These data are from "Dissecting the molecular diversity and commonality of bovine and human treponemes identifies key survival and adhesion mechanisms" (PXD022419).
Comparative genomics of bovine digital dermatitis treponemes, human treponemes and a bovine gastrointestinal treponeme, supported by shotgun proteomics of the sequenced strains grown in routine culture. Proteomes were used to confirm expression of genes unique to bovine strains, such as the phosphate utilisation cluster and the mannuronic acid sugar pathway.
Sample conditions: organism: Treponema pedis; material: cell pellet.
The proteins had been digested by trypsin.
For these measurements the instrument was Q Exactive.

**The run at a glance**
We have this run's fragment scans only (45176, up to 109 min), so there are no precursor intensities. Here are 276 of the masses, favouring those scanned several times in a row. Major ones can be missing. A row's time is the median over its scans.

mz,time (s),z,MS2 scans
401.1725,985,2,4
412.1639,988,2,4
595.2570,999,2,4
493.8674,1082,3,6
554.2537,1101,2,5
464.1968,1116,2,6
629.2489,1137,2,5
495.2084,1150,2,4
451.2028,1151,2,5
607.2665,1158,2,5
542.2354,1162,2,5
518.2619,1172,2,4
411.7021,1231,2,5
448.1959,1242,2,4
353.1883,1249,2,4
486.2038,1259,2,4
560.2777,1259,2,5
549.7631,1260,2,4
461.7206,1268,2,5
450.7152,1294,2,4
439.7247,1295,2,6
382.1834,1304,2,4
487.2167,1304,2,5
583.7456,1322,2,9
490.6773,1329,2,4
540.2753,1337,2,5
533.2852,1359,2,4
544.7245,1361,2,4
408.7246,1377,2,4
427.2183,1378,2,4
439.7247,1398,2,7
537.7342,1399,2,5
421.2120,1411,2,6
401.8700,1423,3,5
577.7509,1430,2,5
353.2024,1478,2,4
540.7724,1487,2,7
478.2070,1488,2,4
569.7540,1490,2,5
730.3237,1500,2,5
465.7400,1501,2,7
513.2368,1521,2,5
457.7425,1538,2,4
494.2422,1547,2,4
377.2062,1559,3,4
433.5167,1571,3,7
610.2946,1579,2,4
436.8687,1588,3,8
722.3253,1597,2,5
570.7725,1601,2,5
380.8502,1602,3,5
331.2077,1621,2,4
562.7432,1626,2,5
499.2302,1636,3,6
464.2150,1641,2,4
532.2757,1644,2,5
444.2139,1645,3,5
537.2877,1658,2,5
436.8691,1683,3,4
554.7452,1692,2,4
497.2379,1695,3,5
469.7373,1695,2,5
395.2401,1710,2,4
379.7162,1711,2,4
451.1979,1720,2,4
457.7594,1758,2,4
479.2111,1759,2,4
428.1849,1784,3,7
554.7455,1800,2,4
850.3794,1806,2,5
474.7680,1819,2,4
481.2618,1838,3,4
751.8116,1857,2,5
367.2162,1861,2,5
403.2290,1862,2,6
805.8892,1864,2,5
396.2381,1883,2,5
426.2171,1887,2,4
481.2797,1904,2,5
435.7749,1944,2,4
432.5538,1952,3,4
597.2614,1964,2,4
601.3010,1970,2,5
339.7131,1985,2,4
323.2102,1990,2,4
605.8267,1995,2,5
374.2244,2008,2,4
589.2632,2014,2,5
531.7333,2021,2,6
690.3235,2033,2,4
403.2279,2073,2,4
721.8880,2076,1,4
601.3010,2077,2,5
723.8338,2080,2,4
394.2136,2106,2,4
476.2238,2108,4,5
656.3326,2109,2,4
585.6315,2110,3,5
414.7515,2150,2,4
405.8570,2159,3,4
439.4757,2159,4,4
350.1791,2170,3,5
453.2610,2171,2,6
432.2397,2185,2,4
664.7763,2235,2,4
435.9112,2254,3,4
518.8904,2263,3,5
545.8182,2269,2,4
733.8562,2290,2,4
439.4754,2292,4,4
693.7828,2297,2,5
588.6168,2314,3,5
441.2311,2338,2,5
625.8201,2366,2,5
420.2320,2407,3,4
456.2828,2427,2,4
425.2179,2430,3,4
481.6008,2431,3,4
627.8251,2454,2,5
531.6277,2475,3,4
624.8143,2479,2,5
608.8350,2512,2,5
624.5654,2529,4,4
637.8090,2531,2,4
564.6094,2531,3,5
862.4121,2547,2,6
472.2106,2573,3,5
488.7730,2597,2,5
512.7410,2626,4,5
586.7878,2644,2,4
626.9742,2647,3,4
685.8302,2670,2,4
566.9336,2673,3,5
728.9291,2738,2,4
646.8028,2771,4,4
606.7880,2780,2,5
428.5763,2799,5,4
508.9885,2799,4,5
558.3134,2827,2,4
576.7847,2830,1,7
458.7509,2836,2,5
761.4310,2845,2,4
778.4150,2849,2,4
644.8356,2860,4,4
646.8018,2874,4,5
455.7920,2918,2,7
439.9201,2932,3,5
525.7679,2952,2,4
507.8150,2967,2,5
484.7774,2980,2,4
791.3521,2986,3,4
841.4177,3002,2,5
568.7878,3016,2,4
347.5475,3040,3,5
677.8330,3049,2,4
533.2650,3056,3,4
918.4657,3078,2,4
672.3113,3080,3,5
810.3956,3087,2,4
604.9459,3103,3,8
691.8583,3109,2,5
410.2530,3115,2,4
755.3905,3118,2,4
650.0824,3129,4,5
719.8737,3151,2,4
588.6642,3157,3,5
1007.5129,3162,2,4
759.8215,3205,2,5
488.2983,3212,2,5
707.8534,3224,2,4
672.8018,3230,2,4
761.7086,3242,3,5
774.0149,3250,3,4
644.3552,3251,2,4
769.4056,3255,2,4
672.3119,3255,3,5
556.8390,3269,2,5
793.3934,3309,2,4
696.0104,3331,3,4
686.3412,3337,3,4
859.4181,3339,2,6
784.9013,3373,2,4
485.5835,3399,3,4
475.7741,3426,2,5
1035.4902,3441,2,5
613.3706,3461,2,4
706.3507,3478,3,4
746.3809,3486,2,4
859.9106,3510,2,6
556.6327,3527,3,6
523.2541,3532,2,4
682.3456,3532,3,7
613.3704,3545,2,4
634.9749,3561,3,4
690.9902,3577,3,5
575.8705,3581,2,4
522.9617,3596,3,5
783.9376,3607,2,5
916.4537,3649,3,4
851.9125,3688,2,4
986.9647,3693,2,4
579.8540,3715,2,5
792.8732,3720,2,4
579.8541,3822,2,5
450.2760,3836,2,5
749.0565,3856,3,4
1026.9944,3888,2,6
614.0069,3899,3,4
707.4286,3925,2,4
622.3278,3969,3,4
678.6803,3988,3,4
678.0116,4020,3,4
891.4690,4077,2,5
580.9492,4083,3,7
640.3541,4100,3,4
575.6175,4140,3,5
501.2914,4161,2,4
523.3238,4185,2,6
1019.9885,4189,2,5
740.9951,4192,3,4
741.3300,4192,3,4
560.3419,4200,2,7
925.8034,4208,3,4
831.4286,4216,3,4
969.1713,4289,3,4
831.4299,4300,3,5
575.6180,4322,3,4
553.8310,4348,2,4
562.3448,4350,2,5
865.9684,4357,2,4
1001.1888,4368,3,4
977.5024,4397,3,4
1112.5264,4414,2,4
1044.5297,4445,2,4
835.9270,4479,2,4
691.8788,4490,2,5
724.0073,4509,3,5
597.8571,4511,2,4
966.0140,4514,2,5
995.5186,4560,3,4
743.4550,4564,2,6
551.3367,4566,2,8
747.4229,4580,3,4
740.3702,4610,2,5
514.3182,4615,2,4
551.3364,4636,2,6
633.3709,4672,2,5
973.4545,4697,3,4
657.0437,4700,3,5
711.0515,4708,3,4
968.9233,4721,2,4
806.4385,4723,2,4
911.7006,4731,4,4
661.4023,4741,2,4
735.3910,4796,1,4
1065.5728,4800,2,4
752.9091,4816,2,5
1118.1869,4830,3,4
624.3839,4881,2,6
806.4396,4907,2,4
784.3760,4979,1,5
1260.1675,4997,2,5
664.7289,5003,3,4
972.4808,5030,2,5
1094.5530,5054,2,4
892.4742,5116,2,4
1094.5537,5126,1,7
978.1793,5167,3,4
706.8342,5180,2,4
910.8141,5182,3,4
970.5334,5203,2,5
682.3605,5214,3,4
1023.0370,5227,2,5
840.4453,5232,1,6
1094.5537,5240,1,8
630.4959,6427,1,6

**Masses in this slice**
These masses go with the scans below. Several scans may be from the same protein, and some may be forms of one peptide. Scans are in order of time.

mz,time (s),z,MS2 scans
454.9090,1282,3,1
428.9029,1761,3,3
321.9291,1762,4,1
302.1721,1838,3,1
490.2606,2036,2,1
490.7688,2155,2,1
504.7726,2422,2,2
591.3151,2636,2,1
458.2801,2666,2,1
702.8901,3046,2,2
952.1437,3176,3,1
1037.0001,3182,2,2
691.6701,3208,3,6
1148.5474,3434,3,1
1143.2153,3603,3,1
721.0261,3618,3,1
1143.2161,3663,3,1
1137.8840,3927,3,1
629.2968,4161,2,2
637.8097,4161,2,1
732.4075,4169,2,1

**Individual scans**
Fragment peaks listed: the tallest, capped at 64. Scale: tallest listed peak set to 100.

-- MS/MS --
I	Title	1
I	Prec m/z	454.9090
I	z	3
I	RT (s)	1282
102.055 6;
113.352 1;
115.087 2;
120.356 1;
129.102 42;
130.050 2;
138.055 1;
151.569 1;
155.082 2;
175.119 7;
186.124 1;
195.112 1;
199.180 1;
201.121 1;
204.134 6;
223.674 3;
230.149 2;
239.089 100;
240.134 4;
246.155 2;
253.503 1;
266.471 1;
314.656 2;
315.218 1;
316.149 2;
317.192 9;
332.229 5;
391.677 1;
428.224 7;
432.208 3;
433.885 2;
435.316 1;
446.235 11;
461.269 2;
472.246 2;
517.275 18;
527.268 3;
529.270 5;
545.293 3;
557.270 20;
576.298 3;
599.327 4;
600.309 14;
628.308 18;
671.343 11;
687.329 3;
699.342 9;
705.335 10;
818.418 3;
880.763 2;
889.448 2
Ion assignments: 204.134 -> y2 +GK | 332.229 -> y3 +K | 461.269 -> y4 +E | 576.298 -> y5 +D | 705.335 -> y6 +E | 818.418 -> y7 +I | 230.149 -> b2 +TK | 432.208 -> b4 +SD | 545.293 -> b5 +I | 129.102 -> y1-18 | 186.124 -> y2-18 | 687.329 -> y6-18 | 102.055 -> imm(E)
Best candidate: TKSDIIEDEKGK
ID confidence: 90%
Likely interfering peptide: RAEAEAAM[+15.9949]AEAAR (3+, m/z 454.89): 175.119 -> y1 | 246.155 -> y2 | 317.192 -> y3 | 428.224 -> b4 | 446.235 -> y4 | 517.275 -> y5 | 557.270 -> b5 | 628.308 -> b6 | 699.342 -> b7

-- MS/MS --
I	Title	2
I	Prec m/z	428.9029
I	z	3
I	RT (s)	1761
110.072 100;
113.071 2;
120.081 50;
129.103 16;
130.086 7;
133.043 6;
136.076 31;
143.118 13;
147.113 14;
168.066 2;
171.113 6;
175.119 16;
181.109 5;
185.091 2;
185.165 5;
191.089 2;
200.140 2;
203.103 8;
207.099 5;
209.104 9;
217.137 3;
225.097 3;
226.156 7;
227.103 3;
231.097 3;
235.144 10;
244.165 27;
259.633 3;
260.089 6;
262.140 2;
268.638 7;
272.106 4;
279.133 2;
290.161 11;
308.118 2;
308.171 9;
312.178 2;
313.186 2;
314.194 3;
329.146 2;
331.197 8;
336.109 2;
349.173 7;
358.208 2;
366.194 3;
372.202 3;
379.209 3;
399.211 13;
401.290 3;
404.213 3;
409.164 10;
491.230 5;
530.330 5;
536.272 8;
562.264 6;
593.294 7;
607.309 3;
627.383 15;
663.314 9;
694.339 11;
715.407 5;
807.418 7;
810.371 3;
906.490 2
Ion assignments: 175.119 -> y1 +R | 312.178 -> y2 +H | 399.211 -> y3 +S | 536.272 -> y4 +H | 268.638 -> y4(2+) | 607.309 -> y5 +A | 694.339 -> y6 +S | 807.418 -> y7 +L | 404.213 -> y7(2+) | 906.490 -> y8 +V | 372.202 -> y10(3+) +HA | 171.113 -> b2 +GL | 308.171 -> b3 +H | 379.209 -> b4 +A | 259.633 -> y4-18(2+) | 290.161 -> b3-18 | 143.118 -> a2 | 110.072 -> imm(H)
Best candidate: GLHAVLSAHSHR
ID confidence: 99%
Likely interfering peptide: M[+15.9949]GMHFTAC[+57.0215]SPK (3+, m/z 428.18): 147.113 -> y1 | 244.165 -> y2 | 331.197 -> y3 | 491.230 -> y4 | 562.264 -> y5 | 663.314 -> y6

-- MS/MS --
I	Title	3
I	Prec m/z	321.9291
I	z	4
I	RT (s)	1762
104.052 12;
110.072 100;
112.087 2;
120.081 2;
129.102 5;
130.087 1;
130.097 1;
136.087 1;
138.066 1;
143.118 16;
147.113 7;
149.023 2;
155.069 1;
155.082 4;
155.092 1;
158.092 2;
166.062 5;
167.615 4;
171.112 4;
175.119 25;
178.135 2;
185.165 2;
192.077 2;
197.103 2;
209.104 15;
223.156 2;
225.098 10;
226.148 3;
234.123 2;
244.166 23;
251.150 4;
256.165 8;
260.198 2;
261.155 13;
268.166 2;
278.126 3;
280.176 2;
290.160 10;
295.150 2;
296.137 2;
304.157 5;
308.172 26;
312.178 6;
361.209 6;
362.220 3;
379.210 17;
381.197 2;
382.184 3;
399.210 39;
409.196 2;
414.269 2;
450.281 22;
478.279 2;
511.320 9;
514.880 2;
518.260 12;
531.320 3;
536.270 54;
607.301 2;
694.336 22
Same neutral mass as scan 2, at another charge and at about the same time. Shared peaks include that scan's b3, b4, y1, y2, y3, y4, y5 and y6.
Ion assignments: 175.119 -> y1 +R | 312.178 -> y2 +H | 399.210 -> y3 +S | 536.270 -> y4 +H | 607.301 -> y5 +A | 304.157 -> y5(2+) | 694.336 -> y6 +S | 171.112 -> b2 +GL | 308.172 -> b3 +H | 379.210 -> b4 +A | 478.279 -> b5 +V | 158.092 -> y1-17 | 295.150 -> y2-17 | 381.197 -> y3-18 | 382.184 -> y3-17 | 518.260 -> y4-18 | 290.160 -> b3-18 | 143.118 -> a2 | 280.176 -> a3 | 450.281 -> a5 | 197.103 -> HS-28 internal | 209.104 -> HA internal | 223.156 -> LH-28 internal | 225.098 -> HS internal | 251.150 -> LH internal | 278.126 -> SAH-18 internal | 296.137 -> SAH internal | 110.072 -> imm(H) | 112.087 -> imm(R-17)
Best candidate: GLHAVLSAHSHR
ID confidence: 99%

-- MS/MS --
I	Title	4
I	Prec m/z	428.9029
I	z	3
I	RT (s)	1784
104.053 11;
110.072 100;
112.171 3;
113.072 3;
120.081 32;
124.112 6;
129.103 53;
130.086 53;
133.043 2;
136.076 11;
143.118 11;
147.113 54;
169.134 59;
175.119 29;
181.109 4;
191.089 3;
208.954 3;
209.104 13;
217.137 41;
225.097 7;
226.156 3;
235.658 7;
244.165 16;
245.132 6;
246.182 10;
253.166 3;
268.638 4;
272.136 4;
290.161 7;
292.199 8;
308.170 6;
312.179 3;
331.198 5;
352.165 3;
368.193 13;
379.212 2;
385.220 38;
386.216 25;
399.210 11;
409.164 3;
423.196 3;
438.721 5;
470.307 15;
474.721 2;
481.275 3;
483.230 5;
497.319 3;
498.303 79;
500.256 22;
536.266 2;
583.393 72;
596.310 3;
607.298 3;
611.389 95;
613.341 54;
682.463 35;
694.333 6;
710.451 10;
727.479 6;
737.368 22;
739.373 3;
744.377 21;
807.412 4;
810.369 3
Same precursor as scan 2 and at about the same time. Shared peaks include that scan's y1, y2, y3, y4, y4(2+), y5, y6 and y7.
Ion assignments: 175.119 -> y1 +R | 312.179 -> y2 +H | 399.210 -> y3 +S | 536.266 -> y4 +H | 268.638 -> y4(2+) | 607.298 -> y5 +A | 694.333 -> y6 +S | 807.412 -> y7 +L | 308.170 -> b3 +GLH | 379.212 -> b4 +A | 290.161 -> b3-18 | 143.118 -> a2 | 110.072 -> imm(H)
Best candidate: GLHAVLSAHSHR
ID confidence: 99%

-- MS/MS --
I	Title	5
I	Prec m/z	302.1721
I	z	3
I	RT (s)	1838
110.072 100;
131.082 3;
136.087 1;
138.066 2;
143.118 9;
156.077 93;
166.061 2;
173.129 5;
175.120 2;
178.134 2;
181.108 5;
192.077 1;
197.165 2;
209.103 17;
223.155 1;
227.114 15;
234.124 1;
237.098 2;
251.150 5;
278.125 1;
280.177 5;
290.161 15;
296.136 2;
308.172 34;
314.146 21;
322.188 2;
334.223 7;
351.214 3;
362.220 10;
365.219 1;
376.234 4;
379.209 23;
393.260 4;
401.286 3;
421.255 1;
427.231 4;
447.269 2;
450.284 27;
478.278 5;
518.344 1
Relative to scan 2, the neutral mass is about 380.19 Da lighter. The peaks in common include scan 2's b3 and b4. Shifted by that mass: that scan's y4 to 156.077 (y1 here), y5 to 227.114 (y2 here), y6 to 314.146 (y3 here), y7 to 427.231 (y4 here).
Ion assignments: 156.077 -> y1 +H | 227.114 -> y2 +A | 314.146 -> y3 +S | 427.231 -> y4 +L | 308.172 -> b3 +GLH | 379.209 -> b4 +A | 478.278 -> b5 +V | 138.066 -> y1-18 | 209.103 -> y2-18 | 296.136 -> y3-18 | 290.161 -> b3-18 | 143.118 -> a2 | 280.177 -> a3 | 351.214 -> a4 | 450.284 -> a5 | 223.155 -> LH-28 internal | 251.150 -> LH internal | 322.188 -> LHA internal | 421.255 -> LHAV internal | 110.072 -> imm(H)
Best candidate: GLHAVLSAH
ID confidence: 99%

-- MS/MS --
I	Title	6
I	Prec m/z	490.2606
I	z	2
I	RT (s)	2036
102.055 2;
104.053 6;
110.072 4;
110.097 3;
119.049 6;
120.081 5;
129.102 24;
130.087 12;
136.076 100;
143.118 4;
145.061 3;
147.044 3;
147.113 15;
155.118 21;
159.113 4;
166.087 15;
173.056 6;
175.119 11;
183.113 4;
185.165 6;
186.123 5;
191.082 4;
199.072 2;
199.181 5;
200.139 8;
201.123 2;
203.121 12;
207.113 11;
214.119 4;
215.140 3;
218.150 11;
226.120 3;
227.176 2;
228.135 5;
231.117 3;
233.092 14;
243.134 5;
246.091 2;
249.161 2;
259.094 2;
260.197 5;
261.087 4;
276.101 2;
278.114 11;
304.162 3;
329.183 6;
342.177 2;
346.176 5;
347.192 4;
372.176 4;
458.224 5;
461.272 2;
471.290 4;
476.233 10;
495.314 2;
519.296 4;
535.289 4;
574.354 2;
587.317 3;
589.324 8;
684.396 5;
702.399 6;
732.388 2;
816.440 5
Ion assignments: 147.113 -> y1 +K | 218.150 -> y2 +A | 347.192 -> y3 +E | 476.233 -> y4 +E | 589.324 -> y5 +I | 702.399 -> y6 +L | 816.440 -> y7 +N | 278.114 -> b2 +YN | 129.102 -> y1-18 | 130.087 -> y1-17 | 200.139 -> y2-18 | 201.123 -> y2-17 | 329.183 -> y3-18 | 458.224 -> y4-18 | 684.396 -> y6-18 | 261.087 -> b2-17 | 199.181 -> LI-28 internal | 215.140 -> IE-28 internal | 227.176 -> LI internal | 228.135 -> NL internal | 243.134 -> IE internal | 259.094 -> EE internal | 372.176 -> IEE internal | 102.055 -> imm(E) | 136.076 -> imm(Y)
Best candidate: YNLIEEAK
ID confidence: 99%

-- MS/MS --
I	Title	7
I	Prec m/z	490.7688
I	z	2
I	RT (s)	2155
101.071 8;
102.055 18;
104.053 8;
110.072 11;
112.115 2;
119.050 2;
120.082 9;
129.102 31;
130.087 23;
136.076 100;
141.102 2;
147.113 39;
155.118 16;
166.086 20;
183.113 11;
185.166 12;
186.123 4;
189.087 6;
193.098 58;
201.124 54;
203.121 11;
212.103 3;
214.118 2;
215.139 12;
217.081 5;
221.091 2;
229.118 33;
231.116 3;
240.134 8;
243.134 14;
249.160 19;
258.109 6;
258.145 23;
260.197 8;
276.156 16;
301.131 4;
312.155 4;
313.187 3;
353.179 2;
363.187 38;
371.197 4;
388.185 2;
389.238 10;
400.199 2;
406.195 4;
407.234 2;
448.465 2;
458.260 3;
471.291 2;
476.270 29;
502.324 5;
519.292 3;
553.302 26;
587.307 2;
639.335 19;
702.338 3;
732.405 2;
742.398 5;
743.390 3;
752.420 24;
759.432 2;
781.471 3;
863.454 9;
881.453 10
Ion assignments: 147.113 -> y1 +K | 276.156 -> y2 +E | 363.187 -> y3 +S | 476.270 -> y4 +L | 639.335 -> y5 +Y | 752.420 -> y6 +L | 881.453 -> y7 +E | 229.118 -> b2 +VE | 129.102 -> y1-18 | 130.087 -> y1-17 | 258.145 -> y2-18 | 458.260 -> y4-18 | 863.454 -> y7-18 | 201.124 -> a2 | 189.087 -> SE-28 internal | 215.139 -> EL-28 internal | 217.081 -> SE internal | 243.134 -> EL internal | 388.185 -> ELY-18 internal | 406.195 -> ELY internal | 102.055 -> imm(E) | 136.076 -> imm(Y)
Best candidate: VELYLSEK
ID confidence: 99%

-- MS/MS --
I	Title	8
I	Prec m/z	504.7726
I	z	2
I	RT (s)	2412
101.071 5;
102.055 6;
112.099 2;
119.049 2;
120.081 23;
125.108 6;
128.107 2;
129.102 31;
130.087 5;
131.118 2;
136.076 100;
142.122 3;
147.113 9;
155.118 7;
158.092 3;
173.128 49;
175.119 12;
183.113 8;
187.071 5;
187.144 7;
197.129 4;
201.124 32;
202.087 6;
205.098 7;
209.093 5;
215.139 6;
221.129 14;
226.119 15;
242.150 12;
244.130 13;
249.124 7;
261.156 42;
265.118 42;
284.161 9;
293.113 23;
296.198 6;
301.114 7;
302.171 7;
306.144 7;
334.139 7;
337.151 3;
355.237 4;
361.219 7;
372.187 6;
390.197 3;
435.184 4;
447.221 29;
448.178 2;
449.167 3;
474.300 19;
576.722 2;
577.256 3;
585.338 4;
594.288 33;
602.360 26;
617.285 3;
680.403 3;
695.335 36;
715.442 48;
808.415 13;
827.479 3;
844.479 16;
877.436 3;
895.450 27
Ion assignments: 147.113 -> y1 +K | 261.156 -> y2 +N | 390.197 -> y3 +E | 447.221 -> y4 +G | 594.288 -> y5 +F | 695.335 -> y6 +T | 808.415 -> y7 +L | 895.450 -> y8 +S | 201.124 -> b2 +LS | 129.102 -> y1-18 | 130.087 -> y1-17 | 244.130 -> y2-17 | 372.187 -> y3-18 | 577.256 -> y5-17 | 877.436 -> y8-18 | 183.113 -> b2-18 | 296.198 -> b3-18 | 173.128 -> a2 | 284.161 -> SLT-18 internal | 301.114 -> GEN internal | 302.171 -> SLT internal | 306.144 -> TFG internal | 334.139 -> FGE internal | 435.184 -> TFGE internal | 102.055 -> imm(E) | 120.081 -> imm(F)
Best candidate: LSLTFGENK
ID confidence: 99%

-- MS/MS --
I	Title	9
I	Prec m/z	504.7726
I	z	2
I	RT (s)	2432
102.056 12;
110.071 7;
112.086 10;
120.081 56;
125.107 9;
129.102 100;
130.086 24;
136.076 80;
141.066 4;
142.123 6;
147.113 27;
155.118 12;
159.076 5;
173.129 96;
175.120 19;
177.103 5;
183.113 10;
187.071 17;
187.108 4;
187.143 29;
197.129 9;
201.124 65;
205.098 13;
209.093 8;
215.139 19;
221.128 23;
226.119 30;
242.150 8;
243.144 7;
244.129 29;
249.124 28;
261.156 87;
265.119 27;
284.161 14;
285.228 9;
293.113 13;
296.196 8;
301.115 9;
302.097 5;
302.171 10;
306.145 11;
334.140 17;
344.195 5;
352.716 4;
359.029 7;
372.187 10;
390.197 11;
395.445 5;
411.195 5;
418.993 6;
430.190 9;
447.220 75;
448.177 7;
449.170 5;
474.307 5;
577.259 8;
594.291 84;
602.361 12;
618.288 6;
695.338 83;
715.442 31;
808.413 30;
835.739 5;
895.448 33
Same precursor as scan 8 and at about the same time. Shared peaks include scan 8's y1, y2, y3, y4, y5, y6, y7 and y8.
Ion assignments: 147.113 -> y1 +K | 261.156 -> y2 +N | 390.197 -> y3 +E | 447.220 -> y4 +G | 594.291 -> y5 +F | 695.338 -> y6 +T | 808.413 -> y7 +L | 895.448 -> y8 +S | 201.124 -> b2 +LS | 129.102 -> y1-18 | 130.086 -> y1-17 | 243.144 -> y2-18 | 244.129 -> y2-17 | 372.187 -> y3-18 | 430.190 -> y4-17 | 577.259 -> y5-17 | 183.113 -> b2-18 | 296.196 -> b3-18 | 173.129 -> a2 | 159.076 -> GE-28 internal | 177.103 -> FG-28 internal | 187.071 -> GE internal | 187.143 -> LT-28 internal | 197.129 -> LT-18 internal | 205.098 -> FG internal | 215.139 -> LT internal | 221.128 -> TF-28 internal | 249.124 -> TF internal | 284.161 -> SLT-18 internal | 301.115 -> GEN internal | 302.171 -> SLT internal | 306.145 -> TFG internal | 334.140 -> FGE internal | 102.056 -> imm(E) | 120.081 -> imm(F)
Best candidate: LSLTFGENK
ID confidence: 99%

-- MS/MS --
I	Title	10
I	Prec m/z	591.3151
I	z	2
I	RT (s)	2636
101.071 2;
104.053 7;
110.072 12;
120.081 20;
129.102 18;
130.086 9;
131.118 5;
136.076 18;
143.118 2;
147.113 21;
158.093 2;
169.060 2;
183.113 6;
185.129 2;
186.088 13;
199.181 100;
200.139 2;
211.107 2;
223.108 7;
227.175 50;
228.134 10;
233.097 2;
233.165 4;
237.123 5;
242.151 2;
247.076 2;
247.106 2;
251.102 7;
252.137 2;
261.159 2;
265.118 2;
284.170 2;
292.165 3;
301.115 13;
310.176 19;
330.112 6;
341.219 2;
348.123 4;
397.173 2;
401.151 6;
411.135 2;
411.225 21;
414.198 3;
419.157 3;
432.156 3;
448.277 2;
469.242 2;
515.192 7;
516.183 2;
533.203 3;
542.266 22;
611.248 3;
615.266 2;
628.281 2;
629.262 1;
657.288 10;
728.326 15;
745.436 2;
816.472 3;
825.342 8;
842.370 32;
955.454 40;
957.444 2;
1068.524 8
Ion assignments: 147.113 -> y1 +K | 310.176 -> y2 +Y | 411.225 -> y3 +T | 542.266 -> y4 +M | 657.288 -> y5 +D | 728.326 -> y6 +A | 842.370 -> y7 +N | 955.454 -> y8 +L | 227.175 -> b2 +IL | 129.102 -> y1-18 | 130.086 -> y1-17 | 292.165 -> y2-18 | 825.342 -> y7-17 | 199.181 -> a2 | 158.093 -> NA-28 internal | 186.088 -> NA internal | 200.139 -> LN-28 internal | 228.134 -> LN internal | 233.097 -> MT internal | 237.123 -> TY-28 internal | 247.076 -> DM internal | 247.106 -> TY-18 internal | 265.118 -> TY internal | 301.115 -> NAD internal | 330.112 -> DMT-18 internal | 341.219 -> LLN internal | 348.123 -> DMT internal | 414.198 -> LNAD internal | 419.157 -> ADMT internal | 432.156 -> NADM internal | 104.053 -> imm(M) | 136.076 -> imm(Y)
Best candidate: ILLNADMTYK
ID confidence: 99%

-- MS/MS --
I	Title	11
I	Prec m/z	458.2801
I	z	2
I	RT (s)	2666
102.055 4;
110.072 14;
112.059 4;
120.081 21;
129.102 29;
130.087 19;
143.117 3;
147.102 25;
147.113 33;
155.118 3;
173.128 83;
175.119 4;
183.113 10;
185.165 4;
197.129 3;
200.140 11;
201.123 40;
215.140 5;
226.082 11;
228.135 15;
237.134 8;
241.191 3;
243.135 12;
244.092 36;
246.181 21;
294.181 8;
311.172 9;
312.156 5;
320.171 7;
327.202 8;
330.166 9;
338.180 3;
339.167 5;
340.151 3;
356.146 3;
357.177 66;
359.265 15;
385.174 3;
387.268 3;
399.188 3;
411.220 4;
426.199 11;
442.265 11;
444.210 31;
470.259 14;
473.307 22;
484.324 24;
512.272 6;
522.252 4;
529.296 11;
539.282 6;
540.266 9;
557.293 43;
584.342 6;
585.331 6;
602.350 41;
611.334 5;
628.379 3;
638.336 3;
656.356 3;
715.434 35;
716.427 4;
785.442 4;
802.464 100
Ion assignments: 147.113 -> y1 +K | 246.181 -> y2 +V | 359.265 -> y3 +L | 473.307 -> y4 +N | 602.350 -> y5 +E | 715.434 -> y6 +I | 802.464 -> y7 +S | 201.123 -> b2 +IS | 557.293 -> b5 +IEN | 129.102 -> y1-18 | 130.087 -> y1-17 | 584.342 -> y5-18 | 785.442 -> y7-17 | 183.113 -> b2-18 | 539.282 -> b5-18 | 540.266 -> b5-17 | 173.128 -> a2 | 529.296 -> a5 | 200.140 -> NL-28 internal | 215.140 -> IE-28 internal | 226.082 -> EN-18 internal | 228.135 -> NL internal | 243.135 -> IE internal | 244.092 -> EN internal | 312.156 -> SIE-18 internal | 327.202 -> NLV internal | 330.166 -> SIE internal | 339.167 -> IEN-18 internal | 357.177 -> IEN internal | 444.210 -> SIEN internal | 470.259 -> IENL internal | 102.055 -> imm(E)
Best candidate: ISIENLVK
ID confidence: 99%

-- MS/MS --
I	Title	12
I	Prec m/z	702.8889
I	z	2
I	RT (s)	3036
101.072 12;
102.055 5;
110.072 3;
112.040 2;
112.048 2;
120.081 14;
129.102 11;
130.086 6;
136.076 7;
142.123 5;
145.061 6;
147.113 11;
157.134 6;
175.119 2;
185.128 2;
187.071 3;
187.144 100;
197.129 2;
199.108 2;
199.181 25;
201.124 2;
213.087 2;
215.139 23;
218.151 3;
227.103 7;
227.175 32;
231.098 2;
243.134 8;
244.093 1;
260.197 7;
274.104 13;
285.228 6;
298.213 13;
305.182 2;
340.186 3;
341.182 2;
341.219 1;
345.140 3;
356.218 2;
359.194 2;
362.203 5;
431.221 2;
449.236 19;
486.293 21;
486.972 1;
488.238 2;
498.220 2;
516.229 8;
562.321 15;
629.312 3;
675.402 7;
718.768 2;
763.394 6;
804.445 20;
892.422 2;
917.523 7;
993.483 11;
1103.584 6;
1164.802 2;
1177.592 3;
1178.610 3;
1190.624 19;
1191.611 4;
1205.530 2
Ion assignments: 147.113 -> y1 +K | 218.151 -> y2 +A | 305.182 -> y3 +S | 362.203 -> y4 +G | 449.236 -> y5 +S | 562.321 -> y6 +L | 675.402 -> y7 +I | 804.445 -> y8 +E | 917.523 -> y9 +I | 1103.584 -> y11 +GE | 1190.624 -> y12 +S | 215.139 -> b2 +TL | 359.194 -> b4 +SG | 488.238 -> b5 +E | 129.102 -> y1-18 | 130.086 -> y1-17 | 201.124 -> y2-17 | 431.221 -> y5-18 | 197.129 -> b2-18 | 341.182 -> b4-18 | 187.144 -> a2 | 145.061 -> SG internal | 187.071 -> GE internal | 199.181 -> IL-28 internal | 227.175 -> IL internal | 243.134 -> EI internal | 274.104 -> SGE internal | 356.218 -> IEI internal | 102.055 -> imm(E)
Best candidate: TLSGEIEILSGSAK
ID confidence: 90%

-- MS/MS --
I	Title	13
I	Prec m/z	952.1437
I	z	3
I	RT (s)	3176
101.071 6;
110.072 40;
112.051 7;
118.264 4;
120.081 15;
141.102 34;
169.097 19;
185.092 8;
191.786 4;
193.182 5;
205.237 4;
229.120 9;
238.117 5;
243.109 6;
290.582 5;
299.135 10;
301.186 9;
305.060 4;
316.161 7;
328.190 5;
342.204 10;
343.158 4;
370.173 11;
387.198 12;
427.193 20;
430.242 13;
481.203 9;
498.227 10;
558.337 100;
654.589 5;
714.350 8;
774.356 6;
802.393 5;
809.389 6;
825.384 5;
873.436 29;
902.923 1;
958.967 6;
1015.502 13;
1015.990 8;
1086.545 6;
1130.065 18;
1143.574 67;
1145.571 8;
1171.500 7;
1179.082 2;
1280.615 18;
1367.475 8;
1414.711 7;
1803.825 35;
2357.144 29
Ion assignments: 301.186 -> y3 +PGK | 558.337 -> y5 +TR | 802.393 -> y7 +ED | 873.436 -> y8 +A | 1086.545 -> y10 +NV | 1143.574 -> y11 +G | 1280.615 -> y12 +H | 714.350 -> y13(2+) +F | 1803.825 -> y16 +FND | 958.967 -> y17(2+) +L | 1015.502 -> y18(2+) +L | 2357.144 -> y21 +VDI | 1179.082 -> y21(2+) | 169.097 -> b2 +AP | 370.173 -> b4 +SN | 498.227 -> b5 +Q | 238.117 -> b3-18 | 481.203 -> b5-17 | 141.102 -> a2 | 185.092 -> PS internal | 243.109 -> NQ internal | 299.135 -> PSN internal | 343.158 -> QVD internal | 427.193 -> PSNQ internal | 101.071 -> imm(Q) | 110.072 -> imm(H) | 120.081 -> imm(F)
Best candidate: APSNQVDILLFNDFHGNVAEDTRPGK
ID confidence: 99%

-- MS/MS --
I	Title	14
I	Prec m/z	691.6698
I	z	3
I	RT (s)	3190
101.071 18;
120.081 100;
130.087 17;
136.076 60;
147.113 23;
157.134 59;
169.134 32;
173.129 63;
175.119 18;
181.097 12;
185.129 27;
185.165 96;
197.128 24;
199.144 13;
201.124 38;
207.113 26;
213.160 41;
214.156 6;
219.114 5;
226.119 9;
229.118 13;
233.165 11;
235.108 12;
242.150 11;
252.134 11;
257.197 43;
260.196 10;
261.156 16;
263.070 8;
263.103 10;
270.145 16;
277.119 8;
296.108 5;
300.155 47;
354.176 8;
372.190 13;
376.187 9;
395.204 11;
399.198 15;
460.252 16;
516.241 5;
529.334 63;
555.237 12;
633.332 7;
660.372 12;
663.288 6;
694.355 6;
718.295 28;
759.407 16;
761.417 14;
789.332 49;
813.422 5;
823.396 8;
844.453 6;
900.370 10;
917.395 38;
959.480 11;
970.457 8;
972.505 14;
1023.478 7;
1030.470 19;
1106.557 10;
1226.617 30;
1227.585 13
Ion assignments: 175.119 -> y1 +R | 395.204 -> y3 +YG | 555.237 -> y4 +C[+57.0215] | 718.295 -> y5 +Y | 789.332 -> y6 +A | 917.395 -> y7 +Q | 1030.470 -> y8 +L | 1226.617 -> y10 +PV | 201.124 -> b2 +TV | 900.370 -> y7-17 | 270.145 -> b3-18 | 173.129 -> a2 | 372.190 -> GTVN internal | 101.071 -> imm(Q) | 136.076 -> imm(Y)
Best candidate: TVSGTVNGMPVLQAYC[+57.0215]YGR
ID confidence: 99%

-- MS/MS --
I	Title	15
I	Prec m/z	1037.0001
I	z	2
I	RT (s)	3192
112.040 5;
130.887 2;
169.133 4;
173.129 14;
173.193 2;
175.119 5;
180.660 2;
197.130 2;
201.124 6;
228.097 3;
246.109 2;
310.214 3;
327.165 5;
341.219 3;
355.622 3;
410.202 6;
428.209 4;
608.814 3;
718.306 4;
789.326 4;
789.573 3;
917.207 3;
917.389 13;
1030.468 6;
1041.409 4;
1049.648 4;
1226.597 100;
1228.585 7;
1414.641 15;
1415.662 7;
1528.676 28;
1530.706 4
Same neutral mass as scan 14, in a different charge state and at about the same time. Recurring here: scan 14's b2, y1, y5, y6, y7, y8 and y10.
Ion assignments: 175.119 -> y1 +R | 718.306 -> y5 | 789.326 -> y6 +A | 917.389 -> y7 +Q | 1030.468 -> y8 +L | 1226.597 -> y10 +PV | 1414.641 -> y12 +GM | 1528.676 -> y13 +N | 201.124 -> b2 +TV | 327.165 -> b4-18 | 428.209 -> b5-18 | 173.129 -> a2 | 169.133 -> PV-28 internal | 197.130 -> PV internal | 228.097 -> SGT-18 internal | 246.109 -> SGT internal | 341.219 -> VLQ internal
Best candidate: TVSGTVNGMPVLQAYC[+57.0215]YGR
ID confidence: 99%

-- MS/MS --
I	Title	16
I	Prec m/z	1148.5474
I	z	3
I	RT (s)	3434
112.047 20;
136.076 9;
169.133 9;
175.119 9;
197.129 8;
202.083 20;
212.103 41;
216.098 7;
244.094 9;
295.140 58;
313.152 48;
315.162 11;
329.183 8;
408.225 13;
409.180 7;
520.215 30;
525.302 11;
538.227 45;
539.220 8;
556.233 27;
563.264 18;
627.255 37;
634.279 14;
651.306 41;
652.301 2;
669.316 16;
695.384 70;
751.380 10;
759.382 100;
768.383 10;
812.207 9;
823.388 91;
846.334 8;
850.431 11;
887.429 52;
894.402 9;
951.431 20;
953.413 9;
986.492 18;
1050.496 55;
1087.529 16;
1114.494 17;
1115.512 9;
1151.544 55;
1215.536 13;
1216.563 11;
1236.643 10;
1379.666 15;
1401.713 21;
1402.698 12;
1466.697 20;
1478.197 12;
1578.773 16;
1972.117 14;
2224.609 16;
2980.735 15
Ion assignments: 175.119 -> y1 +R | 627.255 -> y5 | 894.402 -> y8 +APV | 951.431 -> y9 +G | 1114.494 -> y10 +Y | 1215.536 -> y11 +T | 244.094 -> b2 +EN | 556.233 -> b5 +PNT | 669.316 -> b6 +I | 768.383 -> b7 +V | 759.382 -> y7-64 | 887.429 -> y9-64 | 1050.496 -> y10-64 | 1151.544 -> y11-64 | 538.227 -> b5-18 | 651.306 -> b6-18 | 850.431 -> b8-17 | 216.098 -> a2 | 313.152 -> a3 | 315.162 -> ISN internal | 525.302 -> PNTIV internal | 136.076 -> imm(Y)
Best candidate: ENPNTIVVAGGDNYQGTAISNLTYGAPVSAM[+15.9949]M[+15.9949]R
ID confidence: 90%

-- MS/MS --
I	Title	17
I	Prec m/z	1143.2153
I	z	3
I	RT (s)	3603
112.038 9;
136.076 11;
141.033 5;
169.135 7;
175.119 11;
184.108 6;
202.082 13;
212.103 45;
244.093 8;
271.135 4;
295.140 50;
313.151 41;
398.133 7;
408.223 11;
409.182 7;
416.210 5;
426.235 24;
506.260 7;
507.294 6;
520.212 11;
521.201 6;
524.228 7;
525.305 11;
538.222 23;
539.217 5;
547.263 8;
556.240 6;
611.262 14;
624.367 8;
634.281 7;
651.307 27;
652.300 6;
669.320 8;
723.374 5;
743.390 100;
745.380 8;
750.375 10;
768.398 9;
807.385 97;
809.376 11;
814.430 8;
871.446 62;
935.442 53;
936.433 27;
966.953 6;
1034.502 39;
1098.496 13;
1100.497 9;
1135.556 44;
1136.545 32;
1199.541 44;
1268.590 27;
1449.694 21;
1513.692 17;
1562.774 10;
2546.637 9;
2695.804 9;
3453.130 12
Ion assignments: 175.119 -> y1 +R | 524.228 -> y4 +AM[+15.9949]M | 611.262 -> y5 +S | 807.385 -> y7 +PV | 935.442 -> y9 +GA | 1098.496 -> y10 +Y | 1199.541 -> y11 +T | 1513.692 -> y14 +SNL | 244.093 -> b2 +EN | 556.240 -> b5 +PNT | 669.320 -> b6 +I | 768.398 -> b7 +V | 547.263 -> y5-64 | 743.390 -> y7-64 | 871.446 -> y9-64 | 1034.502 -> y10-64 | 1135.556 -> y11-64 | 538.222 -> b5-18 | 539.217 -> b5-17 | 651.307 -> b6-18 | 652.300 -> b6-17 | 750.375 -> b7-18 | 313.151 -> a3 | 426.235 -> PNTI internal | 521.201 -> DNYQ internal | 525.305 -> PNTIV internal | 624.367 -> PNTIVV internal | 136.076 -> imm(Y)
Best candidate: ENPNTIVVAGGDNYQGTAISNLTYGAPVSAM[+15.9949]MR
ID confidence: 45%
Alternative assignments: ENPNTIVVAGGDNYQGTAISNLTYGAPVSAMM[+15.9949]R (45%)
Same sequence; the site is what is uncertain.

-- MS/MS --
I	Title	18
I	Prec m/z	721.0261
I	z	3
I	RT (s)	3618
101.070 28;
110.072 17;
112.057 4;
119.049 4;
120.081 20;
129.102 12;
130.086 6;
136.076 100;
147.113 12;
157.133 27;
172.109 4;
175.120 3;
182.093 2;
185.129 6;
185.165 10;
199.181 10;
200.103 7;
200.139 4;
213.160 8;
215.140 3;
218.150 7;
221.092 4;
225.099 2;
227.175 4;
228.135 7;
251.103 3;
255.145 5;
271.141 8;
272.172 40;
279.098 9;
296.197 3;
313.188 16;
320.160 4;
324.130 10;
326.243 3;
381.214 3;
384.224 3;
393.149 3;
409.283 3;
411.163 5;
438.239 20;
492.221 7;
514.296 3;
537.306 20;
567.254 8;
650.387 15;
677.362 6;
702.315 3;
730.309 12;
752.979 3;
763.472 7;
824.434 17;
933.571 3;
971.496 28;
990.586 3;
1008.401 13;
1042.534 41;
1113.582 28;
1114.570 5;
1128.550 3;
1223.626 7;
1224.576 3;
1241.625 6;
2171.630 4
Ion assignments: 147.113 -> y1 +K | 218.150 -> y2 +A | 381.214 -> y3 +Y | 438.239 -> y4 +G | 537.306 -> y5 +V | 650.387 -> y6 +I | 763.472 -> y7 +I | 933.571 -> y9 +GL | 990.586 -> y10 +G | 324.130 -> b3 +DAH | 411.163 -> b4 +S | 567.254 -> b6 +VG | 730.309 -> b7 +Y | 1008.401 -> b9 +YD | 129.102 -> y1-18 | 130.086 -> y1-17 | 200.139 -> y2-18 | 393.149 -> b4-18 | 492.221 -> b5-18 | 228.135 -> GGL internal | 320.160 -> VGY internal | 326.243 -> IIV internal | 110.072 -> imm(H) | 136.076 -> imm(Y)
Best candidate: DAHSVGYYDYGGLIIVGYAK
ID confidence: 99%

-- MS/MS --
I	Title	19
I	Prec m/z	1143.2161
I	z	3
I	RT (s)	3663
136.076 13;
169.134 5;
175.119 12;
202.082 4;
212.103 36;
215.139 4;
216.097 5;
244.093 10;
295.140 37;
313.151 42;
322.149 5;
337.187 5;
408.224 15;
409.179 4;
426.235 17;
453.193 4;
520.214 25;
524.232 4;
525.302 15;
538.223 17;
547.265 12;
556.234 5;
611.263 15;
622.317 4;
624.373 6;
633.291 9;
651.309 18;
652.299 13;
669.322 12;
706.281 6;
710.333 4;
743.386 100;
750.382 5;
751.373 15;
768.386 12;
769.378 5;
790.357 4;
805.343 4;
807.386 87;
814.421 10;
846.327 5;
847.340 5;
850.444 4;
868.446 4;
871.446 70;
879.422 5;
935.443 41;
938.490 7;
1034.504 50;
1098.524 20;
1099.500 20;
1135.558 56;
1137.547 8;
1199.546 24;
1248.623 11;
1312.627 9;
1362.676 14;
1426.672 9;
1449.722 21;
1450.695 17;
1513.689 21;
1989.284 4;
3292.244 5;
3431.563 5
Against scan 16, this peptide measures about 15.99 Da lighter. Shared peaks include that scan's b2, b5, b6, b7 and y1. Moved by the same mass: scan 16's y5 to 611.263, y9 to 935.443, y10 to 1098.524, y11 to 1199.546.
Ion assignments: 175.119 -> y1 +R | 322.149 -> y2 +M[+15.9949] | 453.193 -> y3 +M | 524.232 -> y4 +A | 611.263 -> y5 +S | 710.333 -> y6 +V | 807.386 -> y7 +P | 935.443 -> y9 +GA | 1098.524 -> y10 +Y | 1199.546 -> y11 +T | 1312.627 -> y12 +L | 1426.672 -> y13 +N | 1513.689 -> y14 +S | 244.093 -> b2 +EN | 556.234 -> b5 +PNT | 669.322 -> b6 +I | 768.386 -> b7 +V | 938.490 -> b9 +VA | 547.265 -> y5-64 | 743.386 -> y7-64 | 790.357 -> y7-17 | 814.421 -> y8-64 | 871.446 -> y9-64 | 1034.504 -> y10-64 | 1135.558 -> y11-64 | 1362.676 -> y13-64 | 538.223 -> b5-18 | 651.309 -> b6-18 | 652.299 -> b6-17 | 750.382 -> b7-18 | 751.373 -> b7-17 | 850.444 -> b8-17 | 216.097 -> a2 | 313.151 -> a3 | 1137.547 -> parent-17(3+) | 202.082 -> SN internal | 212.103 -> NP internal | 215.139 -> TI internal | 426.235 -> PNTI internal | 525.302 -> PNTIV internal | 624.373 -> PNTIVV internal | 136.076 -> imm(Y)
Best candidate: ENPNTIVVAGGDNYQGTAISNLTYGAPVSAMM[+15.9949]R
ID confidence: 85%
Alternative assignments: ENPNTIVVAGGDNYQGTAISNLTYGAPVSAM[+15.9949]MR (10%)
Same sequence; the site is what is uncertain.

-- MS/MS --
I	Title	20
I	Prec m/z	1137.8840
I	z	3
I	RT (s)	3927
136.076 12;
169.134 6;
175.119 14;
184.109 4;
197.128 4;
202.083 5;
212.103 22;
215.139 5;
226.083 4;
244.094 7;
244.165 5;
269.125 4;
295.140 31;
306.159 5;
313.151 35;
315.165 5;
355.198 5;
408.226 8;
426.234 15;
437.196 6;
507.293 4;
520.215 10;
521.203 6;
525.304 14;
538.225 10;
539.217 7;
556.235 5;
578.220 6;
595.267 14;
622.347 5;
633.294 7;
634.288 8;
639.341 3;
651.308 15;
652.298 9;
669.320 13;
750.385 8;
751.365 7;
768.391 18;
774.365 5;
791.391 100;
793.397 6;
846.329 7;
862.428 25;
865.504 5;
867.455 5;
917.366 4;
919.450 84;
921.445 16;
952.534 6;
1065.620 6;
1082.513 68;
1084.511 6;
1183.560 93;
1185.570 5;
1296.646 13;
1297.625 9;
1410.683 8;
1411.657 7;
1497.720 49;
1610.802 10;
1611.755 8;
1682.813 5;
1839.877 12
Compared with scan 19, the neutral mass is about 16.00 Da lighter. Recurring here: that scan's b2, b5, b6, b7 and y1. Moved by the same mass: scan 19's y2 to 306.159, y3 to 437.196, y5 to 595.267, y7 to 791.391, y9 to 919.450.
Ion assignments: 175.119 -> y1 +R | 306.159 -> y2 +M | 437.196 -> y3 +M | 595.267 -> y5 +SA | 791.391 -> y7 +PV | 862.428 -> y8 +A | 919.450 -> y9 +G | 1082.513 -> y10 +Y | 1183.560 -> y11 +T | 1296.646 -> y12 +L | 1410.683 -> y13 +N | 1497.720 -> y14 +S | 1610.802 -> y15 +I | 244.094 -> b2 +EN | 556.235 -> b5 +PNT | 669.320 -> b6 +I | 768.391 -> b7 +V | 867.455 -> b8 +V | 774.365 -> y7-17 | 226.083 -> b2-18 | 538.225 -> b5-18 | 651.308 -> b6-18 | 652.298 -> b6-17 | 750.385 -> b7-18 | 751.365 -> b7-17 | 313.151 -> a3 | 169.134 -> PV-28 internal | 184.109 -> NP-28 internal | 197.128 -> PV internal | 202.083 -> SN internal | 212.103 -> NP internal | 215.139 -> TI internal | 315.165 -> ISN internal | 355.198 -> APVS internal | 426.234 -> PNTI internal | 521.203 -> DNYQ internal | 525.304 -> PNTIV internal | 136.076 -> imm(Y)
Best candidate: ENPNTIVVAGGDNYQGTAISNLTYGAPVSAMMR
ID confidence: 99%

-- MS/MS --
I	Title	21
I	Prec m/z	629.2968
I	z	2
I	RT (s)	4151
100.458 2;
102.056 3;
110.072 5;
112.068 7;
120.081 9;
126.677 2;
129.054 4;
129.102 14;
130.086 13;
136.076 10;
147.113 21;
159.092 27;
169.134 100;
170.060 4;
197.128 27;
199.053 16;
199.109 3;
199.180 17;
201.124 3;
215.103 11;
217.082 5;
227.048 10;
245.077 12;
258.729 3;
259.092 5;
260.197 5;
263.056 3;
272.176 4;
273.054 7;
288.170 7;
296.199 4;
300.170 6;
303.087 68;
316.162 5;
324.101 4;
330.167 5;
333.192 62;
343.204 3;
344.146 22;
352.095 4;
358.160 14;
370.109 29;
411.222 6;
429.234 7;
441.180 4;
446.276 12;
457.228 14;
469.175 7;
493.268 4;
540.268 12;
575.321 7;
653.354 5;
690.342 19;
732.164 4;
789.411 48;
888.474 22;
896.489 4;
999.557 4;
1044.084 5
Ion assignments: 147.113 -> y1 +K | 333.192 -> y2 +W | 446.276 -> y3 +I | 575.321 -> y4 +E | 690.342 -> y5 +D | 789.411 -> y6 +V | 888.474 -> y7 +V | 493.268 -> y8(2+) +P | 273.054 -> b2 +C[+39.9949]E | 370.109 -> b3 +P | 469.175 -> b4 +V | 129.102 -> y1-18 | 130.086 -> y1-17 | 316.162 -> y2-17 | 352.095 -> b3-18 | 441.180 -> a4 | 296.199 -> PVV internal | 344.146 -> VDE internal | 358.160 -> DEI internal | 411.222 -> PVVD internal | 457.228 -> VDEI internal | 540.268 -> PVVDE internal | 653.354 -> PVVDEI internal | 102.056 -> imm(E) | 159.092 -> imm(W)
Best candidate: C[+39.9949]EPVVDEIWK
ID confidence: 75%
Alternative assignments: something else (25%)

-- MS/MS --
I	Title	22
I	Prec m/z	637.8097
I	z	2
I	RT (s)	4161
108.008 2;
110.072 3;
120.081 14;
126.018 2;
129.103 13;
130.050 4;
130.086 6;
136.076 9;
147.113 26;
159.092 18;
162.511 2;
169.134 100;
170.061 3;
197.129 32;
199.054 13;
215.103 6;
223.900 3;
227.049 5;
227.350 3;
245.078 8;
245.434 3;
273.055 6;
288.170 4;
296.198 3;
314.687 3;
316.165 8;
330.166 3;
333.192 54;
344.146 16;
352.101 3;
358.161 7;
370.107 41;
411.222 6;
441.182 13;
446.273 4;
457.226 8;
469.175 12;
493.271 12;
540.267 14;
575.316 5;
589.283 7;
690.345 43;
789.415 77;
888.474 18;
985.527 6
Ion assignments: 147.113 -> y1 +K | 333.192 -> y2 +W | 446.273 -> y3 +I | 575.316 -> y4 +E | 690.345 -> y5 +D | 789.415 -> y6 +V | 888.474 -> y7 +V | 985.527 -> y8 +P | 493.271 -> y8(2+) | 129.103 -> y1-18 | 130.086 -> y1-17 | 316.165 -> y2-17 | 169.134 -> PV-28 internal | 197.129 -> PV internal | 215.103 -> VD internal | 245.078 -> DE internal | 296.198 -> PVV internal | 344.146 -> VDE internal | 358.161 -> DEI internal | 411.222 -> PVVD internal | 457.226 -> VDEI internal | 540.267 -> PVVDE internal | 159.092 -> imm(W)
Best candidate: C[+57.0215]EPVVDEIWK
ID confidence: 99%

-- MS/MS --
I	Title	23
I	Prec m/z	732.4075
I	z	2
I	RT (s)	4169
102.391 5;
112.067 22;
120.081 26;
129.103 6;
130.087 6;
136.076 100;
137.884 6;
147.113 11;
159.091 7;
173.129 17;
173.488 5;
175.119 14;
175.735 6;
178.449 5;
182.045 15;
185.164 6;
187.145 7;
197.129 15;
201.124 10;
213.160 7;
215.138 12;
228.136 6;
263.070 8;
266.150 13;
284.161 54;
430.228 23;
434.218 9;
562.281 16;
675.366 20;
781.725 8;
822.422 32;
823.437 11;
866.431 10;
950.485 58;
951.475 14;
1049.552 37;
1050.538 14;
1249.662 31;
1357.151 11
Ion assignments: 175.119 -> y1 +R | 434.218 -> y4 +GMA | 562.281 -> y5 +Q | 675.366 -> y6 +L | 822.422 -> y7 +F | 950.485 -> y8 +Q | 1049.552 -> y9 +V | 1249.662 -> y11 +SL | 215.138 -> b2 +IT | 197.129 -> b2-18 | 284.161 -> b3-18 | 187.145 -> a2 | 173.129 -> SL-28 internal | 185.164 -> LV-28 internal | 201.124 -> SL internal | 213.160 -> LV internal | 228.136 -> VQ internal | 120.081 -> imm(F)
Best candidate: ITSLVQFLQGMAR
ID confidence: 99%

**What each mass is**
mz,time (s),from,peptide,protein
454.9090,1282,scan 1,TKSDIIEDEKGK,5'-nucleotidase (S6A2R0)
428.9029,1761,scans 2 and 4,GLHAVLSAHSHR,5'-nucleotidase (S6A2R0)
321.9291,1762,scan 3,GLHAVLSAHSHR,5'-nucleotidase (S6A2R0)
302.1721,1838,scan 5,GLHAVLSAH,5'-nucleotidase (S6A2R0)
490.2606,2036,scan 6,YNLIEEAK,Methyl-accepting chemotaxis protein (S6A391)
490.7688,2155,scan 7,VELYLSEK,Methyl-accepting chemotaxis protein (S6A391)
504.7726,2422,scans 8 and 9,LSLTFGENK,5'-nucleotidase (S6A2R0)
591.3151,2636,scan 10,ILLNADMTYK,Methyl-accepting chemotaxis protein (S6A391)
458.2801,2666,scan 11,ISIENLVK,Methyl-accepting chemotaxis protein (S6A391)
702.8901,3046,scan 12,TLSGEIEILSGSAK,Methyl-accepting chemotaxis protein (S6A391)
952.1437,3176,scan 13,APSNQVDILLFNDFHGNVAEDTRPGK,5'-nucleotidase (S6A2R0)
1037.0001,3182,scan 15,TVSGTVNGMPVLQAYC[+57.0215]YGR,5'-nucleotidase (S6A2R0)
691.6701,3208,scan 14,TVSGTVNGMPVLQAYC[+57.0215]YGR,5'-nucleotidase (S6A2R0)
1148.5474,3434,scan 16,ENPNTIVVAGGDNYQGTAISNLTYGAPVSAM[+15.9949]M[+15.9949]R,5'-nucleotidase (S6A2R0)
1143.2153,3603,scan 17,ENPNTIVVAGGDNYQGTAISNLTYGAPVSAM[+15.9949]MR (site uncertain),5'-nucleotidase (S6A2R0)
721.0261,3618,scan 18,DAHSVGYYDYGGLIIVGYAK,Methyl-accepting chemotaxis protein (S6A391)
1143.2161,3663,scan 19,ENPNTIVVAGGDNYQGTAISNLTYGAPVSAMM[+15.9949]R (site uncertain),5'-nucleotidase (S6A2R0)
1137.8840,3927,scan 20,ENPNTIVVAGGDNYQGTAISNLTYGAPVSAMMR,5'-nucleotidase (S6A2R0)
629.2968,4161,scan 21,C[+39.9949]EPVVDEIWK (uncertain),"5'-nucleotidase (S6A2R0), if the peptide is right"
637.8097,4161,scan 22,C[+57.0215]EPVVDEIWK,5'-nucleotidase (S6A2R0)
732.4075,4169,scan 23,ITSLVQFLQGMAR,Methyl-accepting chemotaxis protein (S6A391)

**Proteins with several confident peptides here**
- Scans 1, 2, 3, 4, 5, 8, 9, 13, 14, 15, 16, 17, 19, 20 and 22: 8 peptides of 5'-nucleotidase (TPE_0395, S6A2R0, Treponema pedis). These scans cover residues 81-106, 125-157, 297-327, 332-340 and 345-366 of its 570 residues. Scan 21 may belong here too.
- Scans 6, 7, 10, 11, 12, 18 and 23: 7 peptides of Methyl-accepting chemotaxis protein (TPE_0855, S6A391, Treponema pedis). These scans cover residues 42-49, 61-73, 76-85, 216-223, 242-261, 559-572 and 681-688 of its 695 residues.